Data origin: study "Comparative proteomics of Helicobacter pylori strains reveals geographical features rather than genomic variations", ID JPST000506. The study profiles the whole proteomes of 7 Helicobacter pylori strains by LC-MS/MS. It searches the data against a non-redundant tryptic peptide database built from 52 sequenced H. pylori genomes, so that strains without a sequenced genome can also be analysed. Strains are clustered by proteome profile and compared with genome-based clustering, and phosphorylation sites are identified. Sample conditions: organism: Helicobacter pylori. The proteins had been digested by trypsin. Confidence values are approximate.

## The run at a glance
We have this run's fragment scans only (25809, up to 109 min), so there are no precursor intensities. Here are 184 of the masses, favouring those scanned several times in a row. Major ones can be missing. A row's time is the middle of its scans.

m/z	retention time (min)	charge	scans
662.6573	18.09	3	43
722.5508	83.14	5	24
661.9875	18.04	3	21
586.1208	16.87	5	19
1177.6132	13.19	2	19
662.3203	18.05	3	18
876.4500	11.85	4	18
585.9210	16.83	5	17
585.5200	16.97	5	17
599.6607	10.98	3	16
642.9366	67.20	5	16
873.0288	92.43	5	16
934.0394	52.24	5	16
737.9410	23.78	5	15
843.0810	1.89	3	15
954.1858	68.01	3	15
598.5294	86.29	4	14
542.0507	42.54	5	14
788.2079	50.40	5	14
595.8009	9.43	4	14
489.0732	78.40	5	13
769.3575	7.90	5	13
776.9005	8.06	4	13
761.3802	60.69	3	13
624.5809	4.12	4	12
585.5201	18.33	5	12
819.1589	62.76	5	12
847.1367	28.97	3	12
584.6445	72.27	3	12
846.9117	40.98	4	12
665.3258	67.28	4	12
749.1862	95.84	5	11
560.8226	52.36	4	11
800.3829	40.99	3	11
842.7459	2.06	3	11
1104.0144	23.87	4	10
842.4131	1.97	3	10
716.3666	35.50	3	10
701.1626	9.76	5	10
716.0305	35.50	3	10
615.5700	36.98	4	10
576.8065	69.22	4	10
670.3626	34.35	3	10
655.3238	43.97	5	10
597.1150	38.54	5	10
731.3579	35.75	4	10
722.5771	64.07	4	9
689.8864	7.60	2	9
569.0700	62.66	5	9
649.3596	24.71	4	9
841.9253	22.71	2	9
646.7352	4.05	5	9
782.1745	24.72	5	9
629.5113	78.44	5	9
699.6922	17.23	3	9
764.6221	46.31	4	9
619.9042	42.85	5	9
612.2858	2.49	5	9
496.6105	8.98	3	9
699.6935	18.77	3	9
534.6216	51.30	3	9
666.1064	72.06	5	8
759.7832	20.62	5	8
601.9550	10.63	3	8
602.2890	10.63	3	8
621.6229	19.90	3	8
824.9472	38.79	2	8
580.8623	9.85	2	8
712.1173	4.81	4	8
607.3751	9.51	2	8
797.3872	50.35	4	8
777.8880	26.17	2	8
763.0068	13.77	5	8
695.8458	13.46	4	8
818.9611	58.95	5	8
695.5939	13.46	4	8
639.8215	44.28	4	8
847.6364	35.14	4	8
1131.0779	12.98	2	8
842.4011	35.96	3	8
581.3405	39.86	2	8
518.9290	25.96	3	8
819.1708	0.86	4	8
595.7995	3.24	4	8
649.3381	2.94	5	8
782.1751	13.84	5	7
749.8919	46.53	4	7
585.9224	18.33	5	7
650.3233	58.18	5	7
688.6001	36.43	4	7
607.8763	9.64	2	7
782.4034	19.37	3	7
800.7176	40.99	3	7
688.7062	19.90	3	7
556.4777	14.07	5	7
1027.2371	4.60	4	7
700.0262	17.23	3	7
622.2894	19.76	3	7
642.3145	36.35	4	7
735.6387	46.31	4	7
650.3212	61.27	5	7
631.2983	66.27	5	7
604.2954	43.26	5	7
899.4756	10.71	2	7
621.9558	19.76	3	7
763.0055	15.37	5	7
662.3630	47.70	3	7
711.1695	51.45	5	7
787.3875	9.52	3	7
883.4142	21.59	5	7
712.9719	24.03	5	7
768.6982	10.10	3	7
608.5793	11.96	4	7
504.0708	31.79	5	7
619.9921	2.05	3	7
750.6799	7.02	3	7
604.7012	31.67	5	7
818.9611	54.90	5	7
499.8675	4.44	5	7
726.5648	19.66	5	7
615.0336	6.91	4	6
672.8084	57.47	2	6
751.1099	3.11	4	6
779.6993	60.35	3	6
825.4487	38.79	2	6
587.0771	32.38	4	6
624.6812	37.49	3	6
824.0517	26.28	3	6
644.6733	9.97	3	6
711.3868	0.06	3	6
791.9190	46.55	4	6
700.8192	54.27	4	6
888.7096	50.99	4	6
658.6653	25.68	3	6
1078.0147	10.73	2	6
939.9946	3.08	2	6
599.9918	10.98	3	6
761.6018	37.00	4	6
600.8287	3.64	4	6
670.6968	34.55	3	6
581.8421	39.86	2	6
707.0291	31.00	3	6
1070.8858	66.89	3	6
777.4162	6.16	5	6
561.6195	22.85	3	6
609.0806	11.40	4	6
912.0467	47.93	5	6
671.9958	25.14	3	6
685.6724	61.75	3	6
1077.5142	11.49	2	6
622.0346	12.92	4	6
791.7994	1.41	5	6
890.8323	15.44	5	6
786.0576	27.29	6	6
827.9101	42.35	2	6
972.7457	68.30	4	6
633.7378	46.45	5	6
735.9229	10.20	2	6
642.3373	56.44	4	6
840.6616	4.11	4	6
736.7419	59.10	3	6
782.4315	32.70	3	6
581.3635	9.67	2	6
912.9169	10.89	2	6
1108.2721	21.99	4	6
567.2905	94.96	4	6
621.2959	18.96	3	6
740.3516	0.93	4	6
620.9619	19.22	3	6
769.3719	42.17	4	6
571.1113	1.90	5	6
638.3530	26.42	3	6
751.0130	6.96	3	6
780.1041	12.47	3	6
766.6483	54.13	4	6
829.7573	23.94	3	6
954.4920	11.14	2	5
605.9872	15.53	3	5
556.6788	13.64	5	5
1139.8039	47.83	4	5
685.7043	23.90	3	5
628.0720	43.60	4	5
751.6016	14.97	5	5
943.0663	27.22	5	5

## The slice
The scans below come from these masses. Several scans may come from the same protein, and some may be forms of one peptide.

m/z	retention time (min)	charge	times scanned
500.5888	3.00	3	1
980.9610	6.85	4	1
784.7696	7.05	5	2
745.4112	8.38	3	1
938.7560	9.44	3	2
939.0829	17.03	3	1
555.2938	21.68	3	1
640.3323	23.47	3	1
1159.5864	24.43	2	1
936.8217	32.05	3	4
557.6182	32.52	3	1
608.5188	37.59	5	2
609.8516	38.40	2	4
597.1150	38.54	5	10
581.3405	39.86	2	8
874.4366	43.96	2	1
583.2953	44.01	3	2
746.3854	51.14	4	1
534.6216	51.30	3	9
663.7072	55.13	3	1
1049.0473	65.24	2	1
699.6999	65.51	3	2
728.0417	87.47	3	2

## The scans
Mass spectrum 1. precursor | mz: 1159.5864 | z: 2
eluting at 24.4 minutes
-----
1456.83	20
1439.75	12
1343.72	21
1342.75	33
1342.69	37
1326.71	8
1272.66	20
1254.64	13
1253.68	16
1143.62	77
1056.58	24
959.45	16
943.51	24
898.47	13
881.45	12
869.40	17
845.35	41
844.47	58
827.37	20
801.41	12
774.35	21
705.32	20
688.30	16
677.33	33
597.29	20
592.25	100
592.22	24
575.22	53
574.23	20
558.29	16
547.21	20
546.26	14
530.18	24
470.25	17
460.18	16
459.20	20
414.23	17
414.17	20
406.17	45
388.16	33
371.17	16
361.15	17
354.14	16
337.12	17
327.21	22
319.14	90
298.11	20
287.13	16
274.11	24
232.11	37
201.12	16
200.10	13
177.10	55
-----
Fragment ions: 844.47 is y7; 943.51 is y8; 1143.62 is y10; 1342.75 is y12; 319.14 is b2; 406.17 is b3; 705.32 is b6; 1253.68 is y11-H2O; 388.16 is b3-H2O; 459.20 is b4-H2O; 460.18 is b4-NH3; 574.23 is b5-H2O; 575.22 is b5-NH3; 688.30 is b6-NH3; 774.35 is b7-H2O; 959.45 is b9-NH3; 177.10 is a1; 200.10 is int. AQ; 287.13 is int. AQS; 371.17 is int. NQQ
Possible peptides:
- [+57.0215]-FNSADISALAQSLVNQQVEVK 0.40

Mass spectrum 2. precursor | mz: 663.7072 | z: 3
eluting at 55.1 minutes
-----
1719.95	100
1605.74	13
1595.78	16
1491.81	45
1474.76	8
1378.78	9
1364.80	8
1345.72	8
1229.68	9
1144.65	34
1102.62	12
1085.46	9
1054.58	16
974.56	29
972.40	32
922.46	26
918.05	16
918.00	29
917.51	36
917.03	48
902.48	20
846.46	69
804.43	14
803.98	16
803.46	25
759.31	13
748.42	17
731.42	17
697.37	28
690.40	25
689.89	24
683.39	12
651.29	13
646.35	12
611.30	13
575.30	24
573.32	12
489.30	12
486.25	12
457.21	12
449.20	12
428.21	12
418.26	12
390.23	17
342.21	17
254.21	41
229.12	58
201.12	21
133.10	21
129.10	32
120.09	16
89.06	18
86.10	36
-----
Fragment ions: 418.26 is y4; 489.30 is y5; 731.42 is y7; 846.46 is y8; 974.56 is y9; 1144.65 is y11; 1378.78 is y13; 689.89 is y13(2+); 1719.95 is y16; 917.03 is y17(2+); 201.12 is y2-NH3; 129.10 is a2; 486.25 is int. LKN[+0.9840]E
Possible peptides:
- GVLDLLSFGLKN[+0.9840]ELASLAK 0.98

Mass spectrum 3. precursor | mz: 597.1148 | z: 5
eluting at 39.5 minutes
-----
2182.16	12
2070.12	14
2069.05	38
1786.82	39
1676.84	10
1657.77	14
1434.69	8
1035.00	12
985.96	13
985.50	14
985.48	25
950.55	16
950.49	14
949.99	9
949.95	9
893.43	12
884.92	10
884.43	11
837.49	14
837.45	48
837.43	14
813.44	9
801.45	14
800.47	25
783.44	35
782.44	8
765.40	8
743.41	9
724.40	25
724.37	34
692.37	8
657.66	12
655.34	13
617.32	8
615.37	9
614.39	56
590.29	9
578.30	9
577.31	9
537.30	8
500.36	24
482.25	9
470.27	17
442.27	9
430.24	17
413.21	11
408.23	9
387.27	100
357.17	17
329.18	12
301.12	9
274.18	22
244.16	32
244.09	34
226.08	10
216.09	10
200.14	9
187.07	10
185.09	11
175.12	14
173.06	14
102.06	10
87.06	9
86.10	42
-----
Fragment ions: 175.12 is y1; 274.18 is y2; 387.27 is y3; 500.36 is y4; 614.39 is y5; 800.47 is y7; 185.09 is b2; 655.34 is b6; 1657.77 is b14; 893.43 is b15(2+); 949.95 is b16(2+); 985.48 is b17(2+); 2069.05 is b18; 2182.16 is b19; 782.44 is y7-H2O; 783.44 is y7-NH3; 884.43 is b15-H2O(2+); 884.92 is b15-NH3(2+); 301.12 is int. GEN; 357.17 is int. ENI
Possible peptides:
- SPLDNKPFEEYLHSQIAVIGENILVR 0.99

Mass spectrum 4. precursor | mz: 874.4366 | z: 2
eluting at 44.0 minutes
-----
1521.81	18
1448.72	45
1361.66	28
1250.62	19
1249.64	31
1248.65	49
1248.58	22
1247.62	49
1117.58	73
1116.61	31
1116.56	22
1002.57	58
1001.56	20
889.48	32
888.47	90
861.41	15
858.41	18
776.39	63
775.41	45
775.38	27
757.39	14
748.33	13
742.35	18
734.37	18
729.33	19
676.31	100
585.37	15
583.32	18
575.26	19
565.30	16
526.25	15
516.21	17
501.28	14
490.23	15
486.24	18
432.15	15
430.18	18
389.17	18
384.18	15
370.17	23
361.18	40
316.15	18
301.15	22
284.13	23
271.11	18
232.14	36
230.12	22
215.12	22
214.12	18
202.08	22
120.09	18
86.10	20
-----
Fragment ions: 232.14 is y2; 361.18 is y3; 490.23 is y4; 676.31 is y6; 775.41 is y7; 888.47 is y8; 1001.56 is y9; 501.28 is y9(2+); 1116.61 is y10; 1247.62 is y11; 214.12 is b2; 301.15 is b3; 215.12 is y2-NH3; 757.39 is y7-H2O; 370.17 is b4-H2O; 729.33 is b7-H2O; 316.15 is int. SVE
Possible peptides:
- VNSSLMDLLVSVEEGR 0.99

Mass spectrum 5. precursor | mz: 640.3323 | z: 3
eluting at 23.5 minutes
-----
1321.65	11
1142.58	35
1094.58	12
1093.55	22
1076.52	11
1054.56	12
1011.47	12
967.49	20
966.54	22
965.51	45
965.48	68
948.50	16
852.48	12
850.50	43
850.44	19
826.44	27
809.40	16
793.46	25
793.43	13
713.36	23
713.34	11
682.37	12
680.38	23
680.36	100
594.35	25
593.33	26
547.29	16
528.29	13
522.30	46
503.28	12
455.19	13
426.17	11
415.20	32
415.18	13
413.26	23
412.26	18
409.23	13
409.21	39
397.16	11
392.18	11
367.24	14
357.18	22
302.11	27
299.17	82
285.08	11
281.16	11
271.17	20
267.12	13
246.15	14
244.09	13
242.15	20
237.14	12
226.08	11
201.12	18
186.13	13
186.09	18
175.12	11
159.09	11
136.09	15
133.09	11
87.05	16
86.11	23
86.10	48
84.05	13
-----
Fragment ions: 175.12 is y1; 522.30 is y4; 593.33 is y5; 680.38 is y6; 793.46 is y7; 965.51 is y9; 1093.55 is y10; 547.29 is y10(2+); 1321.65 is y12; 186.09 is b2; 299.17 is b3; 412.26 is b4; 713.36 is b6; 826.44 is b7; 1076.52 is y10-NH3; 281.16 is b3-H2O; 271.17 is a3; 159.09 is W immonium
Possible peptides:
- NALLWDLQN[+0.9840]GLSALYAR 0.95

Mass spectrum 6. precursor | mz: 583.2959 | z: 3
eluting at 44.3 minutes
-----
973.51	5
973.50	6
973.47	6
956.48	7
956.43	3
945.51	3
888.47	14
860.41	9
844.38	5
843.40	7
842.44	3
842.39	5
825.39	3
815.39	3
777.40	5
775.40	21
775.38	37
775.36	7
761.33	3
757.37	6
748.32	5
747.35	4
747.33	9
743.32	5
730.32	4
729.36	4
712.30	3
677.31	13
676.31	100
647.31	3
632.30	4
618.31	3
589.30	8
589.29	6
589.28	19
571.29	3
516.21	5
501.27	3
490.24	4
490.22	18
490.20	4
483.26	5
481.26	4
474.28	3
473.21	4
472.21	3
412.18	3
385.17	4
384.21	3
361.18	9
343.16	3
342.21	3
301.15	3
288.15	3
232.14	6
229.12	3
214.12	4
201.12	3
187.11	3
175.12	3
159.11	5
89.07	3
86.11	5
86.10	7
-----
Same neutral mass as scan 4, at another charge and at about the same time. Shared peaks include that scan's b2, b3, y2, y3, y4, y6, y7 and y8.
Fragment ions: 175.12 is y1; 232.14 is y2; 361.18 is y3; 490.22 is y4; 589.29 is y5; 676.31 is y6; 775.40 is y7; 888.47 is y8; 214.12 is b2; 301.15 is b3; 501.27 is b5; 632.30 is b6; 747.33 is b7; 860.41 is b8; 973.50 is b9; 343.16 is y3-H2O; 472.21 is y4-H2O; 571.29 is y5-H2O; 757.37 is y7-H2O; 483.26 is b5-H2O; 730.32 is b7-NH3; 842.39 is b8-H2O; 843.40 is b8-NH3; 956.48 is b9-NH3; 187.11 is int. VS; 201.12 is int. SL; 229.12 is int. DL; 288.15 is int. SSL; 86.10 is L/I immonium
Possible peptides:
- VNSSLMDLLVSVEEGR 0.99

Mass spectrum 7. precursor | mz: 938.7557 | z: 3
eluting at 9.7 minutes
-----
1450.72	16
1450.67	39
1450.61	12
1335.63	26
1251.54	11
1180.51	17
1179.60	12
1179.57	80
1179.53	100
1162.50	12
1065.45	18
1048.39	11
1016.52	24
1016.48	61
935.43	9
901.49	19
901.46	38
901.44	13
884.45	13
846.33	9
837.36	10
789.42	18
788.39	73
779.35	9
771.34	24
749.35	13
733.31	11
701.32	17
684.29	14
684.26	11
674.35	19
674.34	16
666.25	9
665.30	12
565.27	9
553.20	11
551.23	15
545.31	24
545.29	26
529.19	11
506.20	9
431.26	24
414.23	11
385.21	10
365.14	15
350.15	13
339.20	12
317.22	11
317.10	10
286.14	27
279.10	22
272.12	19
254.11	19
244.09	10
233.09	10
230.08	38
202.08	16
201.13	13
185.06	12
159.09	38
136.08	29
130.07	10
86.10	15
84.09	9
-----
Fragment ions: 317.22 is y3; 431.26 is y4; 545.29 is y5; 674.35 is y6; 788.39 is y7; 901.46 is y8; 1016.52 is y9; 1179.57 is y10; 1335.63 is y12; 1450.67 is y13; 230.08 is b2; 317.10 is b3; 701.32 is b7; 1065.45 is b10; 1251.54 is b11; 414.23 is y4-NH3; 884.45 is y8-NH3; 684.29 is b7-NH3; 202.08 is a2; 244.09 is int. NE; 272.12 is int. SPS; 279.10 is int. YD; 286.14 is int. LDG; 350.15 is int. YW; 365.14 is int. SNY; 385.21 is int. PSSI; 551.23 is int. SNYW; 136.08 is Y immonium; 159.09 is W immonium
Possible peptides:
- DNSPSSISNYWLDGVYDINENNGIK 0.99

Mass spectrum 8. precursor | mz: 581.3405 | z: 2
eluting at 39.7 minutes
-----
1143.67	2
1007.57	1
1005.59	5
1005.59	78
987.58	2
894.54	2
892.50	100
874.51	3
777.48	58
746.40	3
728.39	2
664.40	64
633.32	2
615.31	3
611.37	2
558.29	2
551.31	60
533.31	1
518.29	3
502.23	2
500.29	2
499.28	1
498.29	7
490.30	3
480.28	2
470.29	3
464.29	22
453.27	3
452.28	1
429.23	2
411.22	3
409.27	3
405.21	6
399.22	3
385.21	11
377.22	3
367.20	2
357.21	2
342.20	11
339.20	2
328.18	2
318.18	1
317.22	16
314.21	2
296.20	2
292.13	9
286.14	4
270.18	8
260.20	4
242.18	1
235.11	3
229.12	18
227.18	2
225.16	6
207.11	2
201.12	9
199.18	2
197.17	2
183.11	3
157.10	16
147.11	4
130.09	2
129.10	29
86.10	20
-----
Fragment ions: 147.11 is y1; 260.20 is y2; 317.22 is y3; 464.29 is y4; 551.31 is y5; 664.40 is y6; 777.48 is y7; 892.50 is y8; 1005.59 is y9; 157.10 is b2; 270.18 is b3; 385.21 is b4; 498.29 is b5; 611.37 is b6; 533.31 is y5-H2O; 874.51 is y8-H2O; 987.58 is y9-H2O; 367.20 is b4-H2O; 480.28 is b5-H2O; 129.10 is a2; 242.18 is a3; 357.21 is a4; 470.29 is a5; 183.11 is int. LS-H2O; 199.18 is int. LL-CO; 201.12 is int. LS; 207.11 is int. SF-CO; 227.18 is int. LL; 229.12 is int. LD; 235.11 is int. SF; 292.13 is int. SFG; 296.20 is int. LLS-H2O; 314.21 is int. LLS; 318.18 is int. FGL; 328.18 is int. VLD; 342.20 is int. LDL; 405.21 is int. LSFG; 429.23 is int. DLLS
Possible peptides:
- GVLDLLSFGLK 0.99

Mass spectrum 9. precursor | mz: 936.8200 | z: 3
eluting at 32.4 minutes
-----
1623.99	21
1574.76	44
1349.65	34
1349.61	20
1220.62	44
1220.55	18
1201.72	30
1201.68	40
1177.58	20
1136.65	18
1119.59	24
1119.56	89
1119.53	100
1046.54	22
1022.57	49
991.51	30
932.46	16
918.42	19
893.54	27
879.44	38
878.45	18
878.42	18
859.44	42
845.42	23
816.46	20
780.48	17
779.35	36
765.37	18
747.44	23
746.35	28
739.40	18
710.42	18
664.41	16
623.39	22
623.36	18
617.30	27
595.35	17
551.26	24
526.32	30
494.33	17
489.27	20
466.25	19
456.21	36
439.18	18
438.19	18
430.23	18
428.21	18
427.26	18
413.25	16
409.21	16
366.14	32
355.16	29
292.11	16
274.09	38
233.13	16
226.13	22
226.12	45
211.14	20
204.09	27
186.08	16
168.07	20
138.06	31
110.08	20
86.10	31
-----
Fragment ions: 617.30 is y5; 746.35 is y6; 859.44 is y7; 1119.56 is y9; 1220.62 is y10; 1349.65 is y11; 1574.76 is y13; 893.54 is b9
Possible peptides:
- LAQSPLVALEIVPQETPYLEWQGAR 0.90

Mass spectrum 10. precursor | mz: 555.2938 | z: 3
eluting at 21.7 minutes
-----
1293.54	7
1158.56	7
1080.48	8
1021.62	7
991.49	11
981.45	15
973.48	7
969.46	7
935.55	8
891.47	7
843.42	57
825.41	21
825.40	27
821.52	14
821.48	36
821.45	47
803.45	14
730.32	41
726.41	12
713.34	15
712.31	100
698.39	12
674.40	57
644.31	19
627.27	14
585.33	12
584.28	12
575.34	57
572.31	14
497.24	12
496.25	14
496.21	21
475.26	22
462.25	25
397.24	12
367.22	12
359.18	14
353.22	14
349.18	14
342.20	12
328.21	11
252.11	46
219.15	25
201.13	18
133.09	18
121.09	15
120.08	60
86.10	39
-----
Fragment ions: 462.25 is y4; 575.34 is y5; 674.40 is y6; 821.48 is y7; 252.11 is b2; 730.32 is b6; 843.42 is b7; 698.39 is y12-NH3(2+); 712.31 is b6-H2O; 825.40 is b7-H2O; 342.20 is int. LDL; 120.08 is F immonium
Possible peptides:
- HNPFFSLFVLDLSK 0.90

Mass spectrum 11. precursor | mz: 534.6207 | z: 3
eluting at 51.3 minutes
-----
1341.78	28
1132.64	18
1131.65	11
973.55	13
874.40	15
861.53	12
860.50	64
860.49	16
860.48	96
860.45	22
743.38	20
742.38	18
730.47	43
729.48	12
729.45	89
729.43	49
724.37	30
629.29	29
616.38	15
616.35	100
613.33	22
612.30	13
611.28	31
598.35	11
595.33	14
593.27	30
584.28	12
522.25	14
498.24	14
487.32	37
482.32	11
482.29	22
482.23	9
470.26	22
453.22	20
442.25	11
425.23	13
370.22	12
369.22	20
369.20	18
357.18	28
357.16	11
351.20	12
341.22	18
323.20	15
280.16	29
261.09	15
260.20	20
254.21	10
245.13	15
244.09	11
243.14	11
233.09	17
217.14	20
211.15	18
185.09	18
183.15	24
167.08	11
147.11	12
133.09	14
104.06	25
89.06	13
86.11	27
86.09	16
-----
Fragment ions: 147.11 is y1; 260.20 is y2; 487.32 is y4; 729.45 is y6; 860.49 is y7; 1131.65 is y10; 1341.78 is y12; 261.09 is b2; 742.38 is b7; 611.28 is b6-H2O; 724.37 is b7-H2O; 233.09 is a2; 357.18 is int. LEN; 470.26 is int. LENL; 86.09 is L/I immonium
Possible peptides:
- EMPLSAIMLENLLK 0.99

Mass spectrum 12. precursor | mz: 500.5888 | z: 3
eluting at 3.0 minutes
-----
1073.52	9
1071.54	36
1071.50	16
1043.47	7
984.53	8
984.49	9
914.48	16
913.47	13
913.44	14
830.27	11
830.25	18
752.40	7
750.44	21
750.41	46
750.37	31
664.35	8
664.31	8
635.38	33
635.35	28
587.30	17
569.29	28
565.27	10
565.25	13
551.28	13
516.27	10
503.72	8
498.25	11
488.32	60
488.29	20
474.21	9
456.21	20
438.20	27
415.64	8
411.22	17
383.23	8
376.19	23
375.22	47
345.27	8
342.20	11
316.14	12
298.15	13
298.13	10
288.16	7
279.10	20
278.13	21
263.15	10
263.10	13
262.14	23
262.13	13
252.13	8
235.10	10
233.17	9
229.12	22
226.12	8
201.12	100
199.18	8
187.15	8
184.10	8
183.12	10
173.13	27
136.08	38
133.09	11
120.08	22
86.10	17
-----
Fragment ions: 262.14 is y2; 375.22 is y3; 488.32 is y4; 635.38 is y5; 750.41 is y6; 913.47 is y7; 984.49 is y8; 1071.54 is y9; 229.12 is b2; 516.27 is b5; 587.30 is b6; 750.37 is b7; 411.22 is b4-H2O; 498.25 is b5-H2O; 569.29 is b6-H2O; 201.12 is a2; 288.16 is a3; 263.10 is int. DF; 279.10 is int. YD
Possible peptides:
- DLSLSAYDFLIDK 0.99

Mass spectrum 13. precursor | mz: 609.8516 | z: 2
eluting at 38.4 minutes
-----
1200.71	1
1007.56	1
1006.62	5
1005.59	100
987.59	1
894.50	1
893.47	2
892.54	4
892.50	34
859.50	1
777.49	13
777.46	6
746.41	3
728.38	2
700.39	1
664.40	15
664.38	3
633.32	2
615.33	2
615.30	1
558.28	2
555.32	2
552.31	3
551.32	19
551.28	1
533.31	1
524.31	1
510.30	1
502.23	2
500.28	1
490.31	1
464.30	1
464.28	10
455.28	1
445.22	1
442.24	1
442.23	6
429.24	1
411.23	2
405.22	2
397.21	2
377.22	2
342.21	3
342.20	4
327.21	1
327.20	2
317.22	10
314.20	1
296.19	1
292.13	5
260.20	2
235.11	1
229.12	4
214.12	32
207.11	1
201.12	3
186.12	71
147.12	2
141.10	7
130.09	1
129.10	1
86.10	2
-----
Relative to scan 8, the neutral mass is about 57.02 Da heavier. The peaks in common include that scan's y2, y3, y4, y5, y6, y7, y8 and y9. Shifted by that mass: scan 8's b2 to 214.12, b3 to 327.20, b4 to 442.23, b5 to 555.32.
Fragment ions: 147.12 is y1; 260.20 is y2; 317.22 is y3; 464.28 is y4; 551.32 is y5; 664.40 is y6; 777.49 is y7; 892.50 is y8; 1005.59 is y9; 214.12 is b2; 327.20 is b3; 442.23 is b4; 555.32 is b5; 129.10 is y1-H2O; 130.09 is y1-NH3; 533.31 is y5-H2O; 987.59 is y9-H2O; 186.12 is a2; 201.12 is int. LS; 207.11 is int. SF-CO; 229.12 is int. LD; 235.11 is int. SF; 292.13 is int. SFG; 296.19 is int. LLS-H2O; 314.20 is int. LLS
Possible peptides:
- [+57.0215]-GVLDLLSFGLK 0.65

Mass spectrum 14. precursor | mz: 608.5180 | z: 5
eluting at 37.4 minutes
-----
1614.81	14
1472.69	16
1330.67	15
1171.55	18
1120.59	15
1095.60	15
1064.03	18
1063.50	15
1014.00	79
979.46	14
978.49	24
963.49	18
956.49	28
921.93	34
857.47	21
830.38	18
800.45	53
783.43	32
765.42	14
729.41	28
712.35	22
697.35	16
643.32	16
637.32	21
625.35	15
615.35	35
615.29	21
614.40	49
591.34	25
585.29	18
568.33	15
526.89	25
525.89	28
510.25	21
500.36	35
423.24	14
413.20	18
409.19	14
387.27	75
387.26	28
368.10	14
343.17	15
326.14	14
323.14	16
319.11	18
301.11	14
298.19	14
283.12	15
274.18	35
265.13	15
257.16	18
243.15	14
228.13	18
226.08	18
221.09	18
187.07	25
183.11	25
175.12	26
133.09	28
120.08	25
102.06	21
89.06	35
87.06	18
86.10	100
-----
Fragment ions: 175.12 is y1; 274.18 is y2; 387.27 is y3; 500.36 is y4; 614.40 is y5; 800.45 is y7; 712.35 is b6; 956.49 is b8; 921.93 is b15(2+); 978.49 is b16(2+); 1014.00 is b17(2+); 257.16 is y2-NH3; 783.43 is y7-NH3; 1472.69 is b12-H2O; 87.06 is N immonium
Possible peptides:
- [+57.0215]-SPLDNKPFEEYLHSQIAVIGENILVR 0.35

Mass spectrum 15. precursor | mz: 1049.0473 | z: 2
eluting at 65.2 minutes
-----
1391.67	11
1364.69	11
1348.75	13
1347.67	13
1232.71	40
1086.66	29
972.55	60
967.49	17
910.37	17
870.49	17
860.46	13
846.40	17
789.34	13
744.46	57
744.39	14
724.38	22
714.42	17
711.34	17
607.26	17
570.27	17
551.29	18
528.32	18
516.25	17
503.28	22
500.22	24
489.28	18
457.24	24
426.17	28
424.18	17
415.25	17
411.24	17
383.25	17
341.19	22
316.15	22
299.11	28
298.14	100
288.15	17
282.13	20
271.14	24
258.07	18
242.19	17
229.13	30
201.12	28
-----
Fragment ions: 503.28 is y4; 744.46 is y6; 972.55 is y8; 1232.71 is y10; 316.15 is b3; 298.14 is b3-H2O; 967.49 is b17-NH3(2+); 201.12 is a2
Possible peptides:
- DLSLSAYDFLIDKIDQIK 0.90

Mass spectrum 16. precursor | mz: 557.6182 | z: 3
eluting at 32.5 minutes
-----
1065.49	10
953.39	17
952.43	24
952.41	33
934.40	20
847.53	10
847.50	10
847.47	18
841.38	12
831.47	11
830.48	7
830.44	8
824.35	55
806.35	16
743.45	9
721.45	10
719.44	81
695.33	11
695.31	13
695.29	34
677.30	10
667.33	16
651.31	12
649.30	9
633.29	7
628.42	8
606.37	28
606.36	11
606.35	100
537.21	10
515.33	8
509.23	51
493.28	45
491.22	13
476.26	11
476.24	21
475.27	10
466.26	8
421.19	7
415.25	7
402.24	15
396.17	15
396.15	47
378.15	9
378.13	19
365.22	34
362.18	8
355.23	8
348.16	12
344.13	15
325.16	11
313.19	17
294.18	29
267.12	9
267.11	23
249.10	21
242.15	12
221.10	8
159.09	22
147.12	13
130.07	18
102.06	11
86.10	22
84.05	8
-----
Fragment ions: 365.22 is y3; 493.28 is y4; 606.35 is y5; 719.44 is y6; 847.50 is y7; 267.11 is b2; 396.15 is b3; 509.23 is b4; 695.31 is b5; 824.35 is b6; 952.41 is b7; 1065.49 is b8; 476.24 is y4-NH3; 249.10 is b2-H2O; 491.22 is b4-H2O; 677.30 is b5-H2O; 806.35 is b6-H2O; 934.40 is b7-H2O; 242.15 is int. QI; 355.23 is int. QII
Possible peptides:
- EHELWEQIIQAFK 0.99

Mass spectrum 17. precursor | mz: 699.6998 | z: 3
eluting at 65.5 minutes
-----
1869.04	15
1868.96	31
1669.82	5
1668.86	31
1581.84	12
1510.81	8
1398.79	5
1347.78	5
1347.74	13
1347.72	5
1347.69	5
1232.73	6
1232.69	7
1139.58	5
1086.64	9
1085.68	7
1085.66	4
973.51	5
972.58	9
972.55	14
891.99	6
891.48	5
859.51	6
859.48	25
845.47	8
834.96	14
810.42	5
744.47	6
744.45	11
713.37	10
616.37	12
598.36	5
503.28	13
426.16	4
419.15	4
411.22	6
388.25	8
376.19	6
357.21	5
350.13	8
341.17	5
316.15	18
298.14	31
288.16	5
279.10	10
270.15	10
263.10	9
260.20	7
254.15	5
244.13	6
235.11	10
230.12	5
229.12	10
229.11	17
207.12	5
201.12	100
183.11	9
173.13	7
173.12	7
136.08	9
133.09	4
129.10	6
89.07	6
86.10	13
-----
Same neutral mass as scan 15, at another charge and at about the same time. The peaks in common include that scan's b3, y4 and y10.
Fragment ions: 260.20 is y2; 388.25 is y3; 503.28 is y4; 616.37 is y5; 744.47 is y6; 859.48 is y7; 972.58 is y8; 1085.66 is y9; 1232.73 is y10; 1347.74 is y11; 1510.81 is y12; 1581.84 is y13; 1668.86 is y14; 834.96 is y14(2+); 891.48 is y15(2+); 1869.04 is y16; 229.11 is b2; 316.15 is b3; 129.10 is y1-H2O; 598.36 is y5-H2O; 298.14 is b3-H2O; 411.22 is b4-H2O; 201.12 is a2; 288.16 is a3; 235.11 is int. AY; 244.13 is int. DK; 263.10 is int. DF; 279.10 is int. YD; 357.21 is int. IDK; 376.19 is int. DFL; 136.08 is Y immonium
Possible peptides:
- DLSLSAYDFLIDKIDQIK 0.99

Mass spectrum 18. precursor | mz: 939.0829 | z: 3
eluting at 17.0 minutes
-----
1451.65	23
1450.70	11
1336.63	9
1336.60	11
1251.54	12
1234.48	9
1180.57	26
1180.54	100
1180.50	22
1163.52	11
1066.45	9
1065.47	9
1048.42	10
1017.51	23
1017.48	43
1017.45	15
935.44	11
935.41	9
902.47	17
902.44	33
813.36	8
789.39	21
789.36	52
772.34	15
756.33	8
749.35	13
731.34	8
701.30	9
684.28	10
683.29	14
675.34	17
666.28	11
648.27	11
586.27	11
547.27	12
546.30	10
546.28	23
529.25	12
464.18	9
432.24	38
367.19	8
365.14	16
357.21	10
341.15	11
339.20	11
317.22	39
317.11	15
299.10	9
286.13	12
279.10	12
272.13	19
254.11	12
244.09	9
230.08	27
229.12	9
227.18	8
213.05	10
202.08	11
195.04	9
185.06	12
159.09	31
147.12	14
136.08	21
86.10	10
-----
Against scan 7, this peptide measures about 0.98 Da heavier. The peaks in common include that scan's b2, b3, b10, b11 and y3. Moved by the same mass: scan 7's y4 to 432.24, y5 to 546.28, y6 to 675.34, y7 to 789.39, y9 to 1017.48.
Fragment ions: 147.12 is y1; 317.22 is y3; 432.24 is y4; 546.28 is y5; 675.34 is y6; 789.39 is y7; 902.47 is y8; 1017.48 is y9; 1180.54 is y10; 1336.63 is y12; 1451.65 is y13; 230.08 is b2; 317.11 is b3; 701.30 is b7; 1065.47 is b10; 1251.54 is b11; 529.25 is y5-NH3; 772.34 is y7-NH3; 1163.52 is y10-NH3; 213.05 is b2-NH3; 299.10 is b3-H2O; 683.29 is b7-H2O; 684.28 is b7-NH3; 1048.42 is b10-NH3; 1234.48 is b11-NH3; 202.08 is a2; 229.12 is int. LD; 279.10 is int. YD; 365.14 is int. SNY; 136.08 is Y immonium; 159.09 is W immonium
Possible peptides:
- DNSPSSISNYWLDGVYDINENN[+0.9840]GIK 0.98

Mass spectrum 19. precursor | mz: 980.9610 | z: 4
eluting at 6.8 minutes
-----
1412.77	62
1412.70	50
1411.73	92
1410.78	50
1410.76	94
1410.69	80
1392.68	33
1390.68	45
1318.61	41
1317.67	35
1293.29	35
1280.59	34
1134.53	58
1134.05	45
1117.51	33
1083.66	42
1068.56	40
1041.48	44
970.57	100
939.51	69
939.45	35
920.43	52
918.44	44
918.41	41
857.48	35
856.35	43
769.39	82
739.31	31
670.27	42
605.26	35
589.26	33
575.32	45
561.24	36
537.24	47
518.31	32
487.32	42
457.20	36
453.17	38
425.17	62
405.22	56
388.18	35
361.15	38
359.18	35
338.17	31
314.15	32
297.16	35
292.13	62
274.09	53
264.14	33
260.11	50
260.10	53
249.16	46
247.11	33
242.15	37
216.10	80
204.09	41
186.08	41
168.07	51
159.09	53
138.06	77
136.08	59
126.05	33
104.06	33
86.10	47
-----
Fragment ions: 575.32 is y5; 939.51 is y9; 1068.56 is y10; 1411.73 is y13; 1134.05 is y20(2+); 1390.68 is y25(2+); 260.11 is b2; 359.18 is b3; 104.06 is M immonium; 136.08 is Y immonium; 159.09 is W immonium
Possible peptides:
- MQVSQYLYQNAQSIWGDC[+57.0215]ISHPFVQ[+0.9840]GIGHGTLER 0.50
- MQVSQYLYQNAQSIWGDC[+57.0215]ISHPFVQGIGHGTLER as its M+1 isotope 0.05
The extra dalton could be deamidation or an isotope peak.

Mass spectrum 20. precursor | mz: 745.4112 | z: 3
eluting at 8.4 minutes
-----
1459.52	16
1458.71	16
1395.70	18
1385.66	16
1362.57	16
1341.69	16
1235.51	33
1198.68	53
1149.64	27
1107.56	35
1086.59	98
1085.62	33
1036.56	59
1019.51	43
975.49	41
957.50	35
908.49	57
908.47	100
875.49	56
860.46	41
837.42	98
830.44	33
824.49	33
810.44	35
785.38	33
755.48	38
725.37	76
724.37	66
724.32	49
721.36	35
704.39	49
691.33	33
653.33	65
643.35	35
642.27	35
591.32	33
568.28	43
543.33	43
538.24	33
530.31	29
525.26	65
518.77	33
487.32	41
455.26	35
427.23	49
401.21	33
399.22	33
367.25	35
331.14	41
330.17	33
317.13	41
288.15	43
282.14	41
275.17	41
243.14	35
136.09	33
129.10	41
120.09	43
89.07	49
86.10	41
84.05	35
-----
Fragment ions: 275.17 is y3; 525.26 is y5; 653.33 is y6; 724.37 is y7; 908.49 is y9; 518.77 is y10(2+); 1149.64 is y11; 755.48 is b7; 1085.62 is b10; 1198.68 is b11; 129.10 is y1-H2O; 1019.51 is y10-NH3; 317.13 is int. GVC[+57.0215]; 331.14 is int. C[+57.0215]LG
Possible peptides:
- KFPILGVC[+57.0215]LGLQALAQSYGAK 0.90

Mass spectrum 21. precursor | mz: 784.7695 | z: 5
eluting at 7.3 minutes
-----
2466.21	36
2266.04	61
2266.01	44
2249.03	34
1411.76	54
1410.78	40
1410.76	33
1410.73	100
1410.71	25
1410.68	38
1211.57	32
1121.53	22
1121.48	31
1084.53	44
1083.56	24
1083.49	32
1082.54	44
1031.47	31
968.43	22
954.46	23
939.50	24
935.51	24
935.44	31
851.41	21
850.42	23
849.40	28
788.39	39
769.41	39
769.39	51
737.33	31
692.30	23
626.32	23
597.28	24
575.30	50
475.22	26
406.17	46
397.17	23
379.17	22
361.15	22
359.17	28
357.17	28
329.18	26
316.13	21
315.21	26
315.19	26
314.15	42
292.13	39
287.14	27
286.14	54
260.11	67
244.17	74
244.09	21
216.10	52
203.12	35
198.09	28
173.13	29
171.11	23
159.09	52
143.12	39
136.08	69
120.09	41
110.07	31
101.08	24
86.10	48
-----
Fragment ions: 769.39 is y7; 939.50 is y9; 1410.76 is y13; 954.46 is y17(2+); 2266.04 is y20; 2466.21 is y22; 260.11 is b2; 359.17 is b3; 737.33 is b6; 850.42 is b7; 287.14 is y2-NH3; 575.30 is y11-NH3(2+); 2249.03 is y20-NH3; 314.15 is int. QNA; 406.17 is int. YQN; 110.07 is H immonium; 136.08 is Y immonium; 159.09 is W immonium; 1411.76 is y13+i
Possible peptides:
- MQVSQYLYQNAQSIWGDC[+57.0215]ISHPFVQGIGHGTLER 0.90

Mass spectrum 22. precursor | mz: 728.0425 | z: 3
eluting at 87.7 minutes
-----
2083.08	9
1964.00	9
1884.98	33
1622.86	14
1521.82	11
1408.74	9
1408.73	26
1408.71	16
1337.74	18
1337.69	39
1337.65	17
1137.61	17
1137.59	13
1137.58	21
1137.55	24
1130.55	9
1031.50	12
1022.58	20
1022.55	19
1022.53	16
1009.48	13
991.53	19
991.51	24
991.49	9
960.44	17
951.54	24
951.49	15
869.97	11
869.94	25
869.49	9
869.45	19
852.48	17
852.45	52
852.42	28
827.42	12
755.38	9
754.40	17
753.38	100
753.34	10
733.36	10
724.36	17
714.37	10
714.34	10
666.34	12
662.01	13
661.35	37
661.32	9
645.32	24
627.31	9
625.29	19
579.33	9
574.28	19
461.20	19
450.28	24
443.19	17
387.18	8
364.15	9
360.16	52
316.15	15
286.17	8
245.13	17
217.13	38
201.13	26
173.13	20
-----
Fragment ions: 450.28 is y3; 579.33 is y4; 666.34 is y5; 753.38 is y6; 852.45 is y7; 951.54 is y8; 1022.55 is y9; 1137.59 is y10; 1337.69 is y12; 1408.74 is y13; 1521.82 is y14; 1622.86 is y15; 869.45 is y16(2+); 1884.98 is y17; 991.51 is y18(2+); 661.35 is y18(3+); 2083.08 is y19; 201.13 is b2; 661.32 is b6; 217.13 is y3-NH3(2+); 1964.00 is y18-H2O; 827.42 is b8-H2O; 173.13 is a2; 245.13 is int. PF; 316.15 is int. SID; 360.16 is int. PFD; 364.15 is int. FDT
Possible peptides:
- VTPFDTLASIDAVVSSEFRK 0.99

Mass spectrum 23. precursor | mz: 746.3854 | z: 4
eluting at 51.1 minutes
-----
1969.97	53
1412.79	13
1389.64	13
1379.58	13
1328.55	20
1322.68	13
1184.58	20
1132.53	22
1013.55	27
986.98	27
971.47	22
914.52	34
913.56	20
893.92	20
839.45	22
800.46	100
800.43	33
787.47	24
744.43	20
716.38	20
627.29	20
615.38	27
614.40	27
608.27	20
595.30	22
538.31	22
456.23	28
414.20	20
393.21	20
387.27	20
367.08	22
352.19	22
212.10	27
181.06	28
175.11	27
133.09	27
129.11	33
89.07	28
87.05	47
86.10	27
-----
Fragment ions: 387.27 is y3; 615.38 is y5; 914.52 is y8; 1412.79 is y13; 1969.97 is b17; 1184.58 is b21(2+)
Possible peptides:
- SPLDNKPFEEYLHSQIAVIGEN[+0.9840]ILVR 0.25
- SPLDNKPFEEYLHSQ[+0.9840]IAVIGENILVR 0.10
- SPLDN[+0.9840]KPFEEYLHSQIAVIGENILVR 0.10
Too few site-determining ions to place the modification firmly.

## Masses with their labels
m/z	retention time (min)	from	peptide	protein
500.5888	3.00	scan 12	DLSLSAYDFLIDK	Nucleotidyl transferase AbiEii/AbiGii toxin family protein (A0ABD4B7X6)
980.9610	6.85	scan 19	MQVSQYLYQNAQSIWGDC[+57.0215]ISHPFVQ[+0.9840]GIGHGTLER (uncertain)	tenA, if the peptide is right
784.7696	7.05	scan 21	MQVSQYLYQNAQSIWGDC[+57.0215]ISHPFVQGIGHGTLER	tenA
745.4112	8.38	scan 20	KFPILGVC[+57.0215]LGLQALAQSYGAK	Aminodeoxychorismate/anthranilate synthase component II (A0A2A6WNI2)
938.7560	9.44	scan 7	DNSPSSISNYWLDGVYDINENNGIK	TonB-dependent receptor family protein (A0A7K1NZE2)
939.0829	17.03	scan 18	DNSPSSISNYWLDGVYDINENN[+0.9840]GIK	TonB-dependent receptor family protein (A0A7K1NZE2)
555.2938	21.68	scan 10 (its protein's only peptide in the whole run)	HNPFFSLFVLDLSK	rnpA (rests on one peptide)
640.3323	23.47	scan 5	NALLWDLQN[+0.9840]GLSALYAR	COG3014 family protein (A0AAE7PKV9)
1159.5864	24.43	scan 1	[+57.0215]-FNSADISALAQSLVNQQVEVK (only a guess)	DUF1523 domain-containing protein (A0A2T6VYL2), if the peptide is right
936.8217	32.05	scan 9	LAQSPLVALEIVPQETPYLEWQGAR	Periplasmic protein (A0ABD7CCL4)
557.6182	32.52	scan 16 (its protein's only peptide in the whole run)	EHELWEQIIQAFK	5'-3' exonuclease (A0AAW9KC13) (rests on one peptide)
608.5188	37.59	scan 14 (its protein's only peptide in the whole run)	[+57.0215]-SPLDNKPFEEYLHSQIAVIGENILVR (only a guess)	tsf, if the peptide is right (rests on one peptide)
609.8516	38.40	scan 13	[+57.0215]-GVLDLLSFGLK (uncertain)	a variant or close relative of Polyisoprenoid-binding protein (A0A0S1XMA8), if the peptide is right
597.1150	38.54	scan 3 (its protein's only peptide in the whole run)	SPLDNKPFEEYLHSQIAVIGENILVR	tsf (rests on one peptide)
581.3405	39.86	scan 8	GVLDLLSFGLK	a variant or close relative of Polyisoprenoid-binding protein (A0A0S1XMA8)
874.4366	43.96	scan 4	VNSSLMDLLVSVEEGR	bamA
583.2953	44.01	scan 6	VNSSLMDLLVSVEEGR	bamA
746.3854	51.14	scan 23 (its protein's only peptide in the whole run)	SPLDNKPFEEYLHSQIAVIGEN[+0.9840]ILVR (only a guess)	tsf, if the peptide is right (rests on one peptide)
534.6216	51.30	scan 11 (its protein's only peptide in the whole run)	EMPLSAIMLENLLK	ubiX (rests on one peptide)
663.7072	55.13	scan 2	GVLDLLSFGLKN[+0.9840]ELASLAK	a variant or close relative of Polyisoprenoid-binding protein (A0A0S1XMA8)
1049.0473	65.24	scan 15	DLSLSAYDFLIDKIDQIK	Nucleotidyl transferase AbiEii/AbiGii toxin family protein (A0ABD4B7X6)
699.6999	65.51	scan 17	DLSLSAYDFLIDKIDQIK	Nucleotidyl transferase AbiEii/AbiGii toxin family protein (A0ABD4B7X6)
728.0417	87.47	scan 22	VTPFDTLASIDAVVSSEFRK	COG3014 family protein (A0AAE7PKV9)

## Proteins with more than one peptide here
- Scans 2 and 8: 2 peptides of Polyisoprenoid-binding protein (BB451_01510, A0A0S1XMA8) or of its close relatives. Scan 13 may belong here too.
- Scans 5 and 22: 2 peptides of COG3014 family protein (HG562_00110, A0AAE7PKV9). These scans cover residues 61-77 and 321-340 of its 476 residues.
- Scans 12, 15 and 17: 2 peptides of Nucleotidyl transferase AbiEii/AbiGii toxin family protein (AM496_00170, A0ABD4B7X6). These scans cover residues 222-239 of its 267 residues.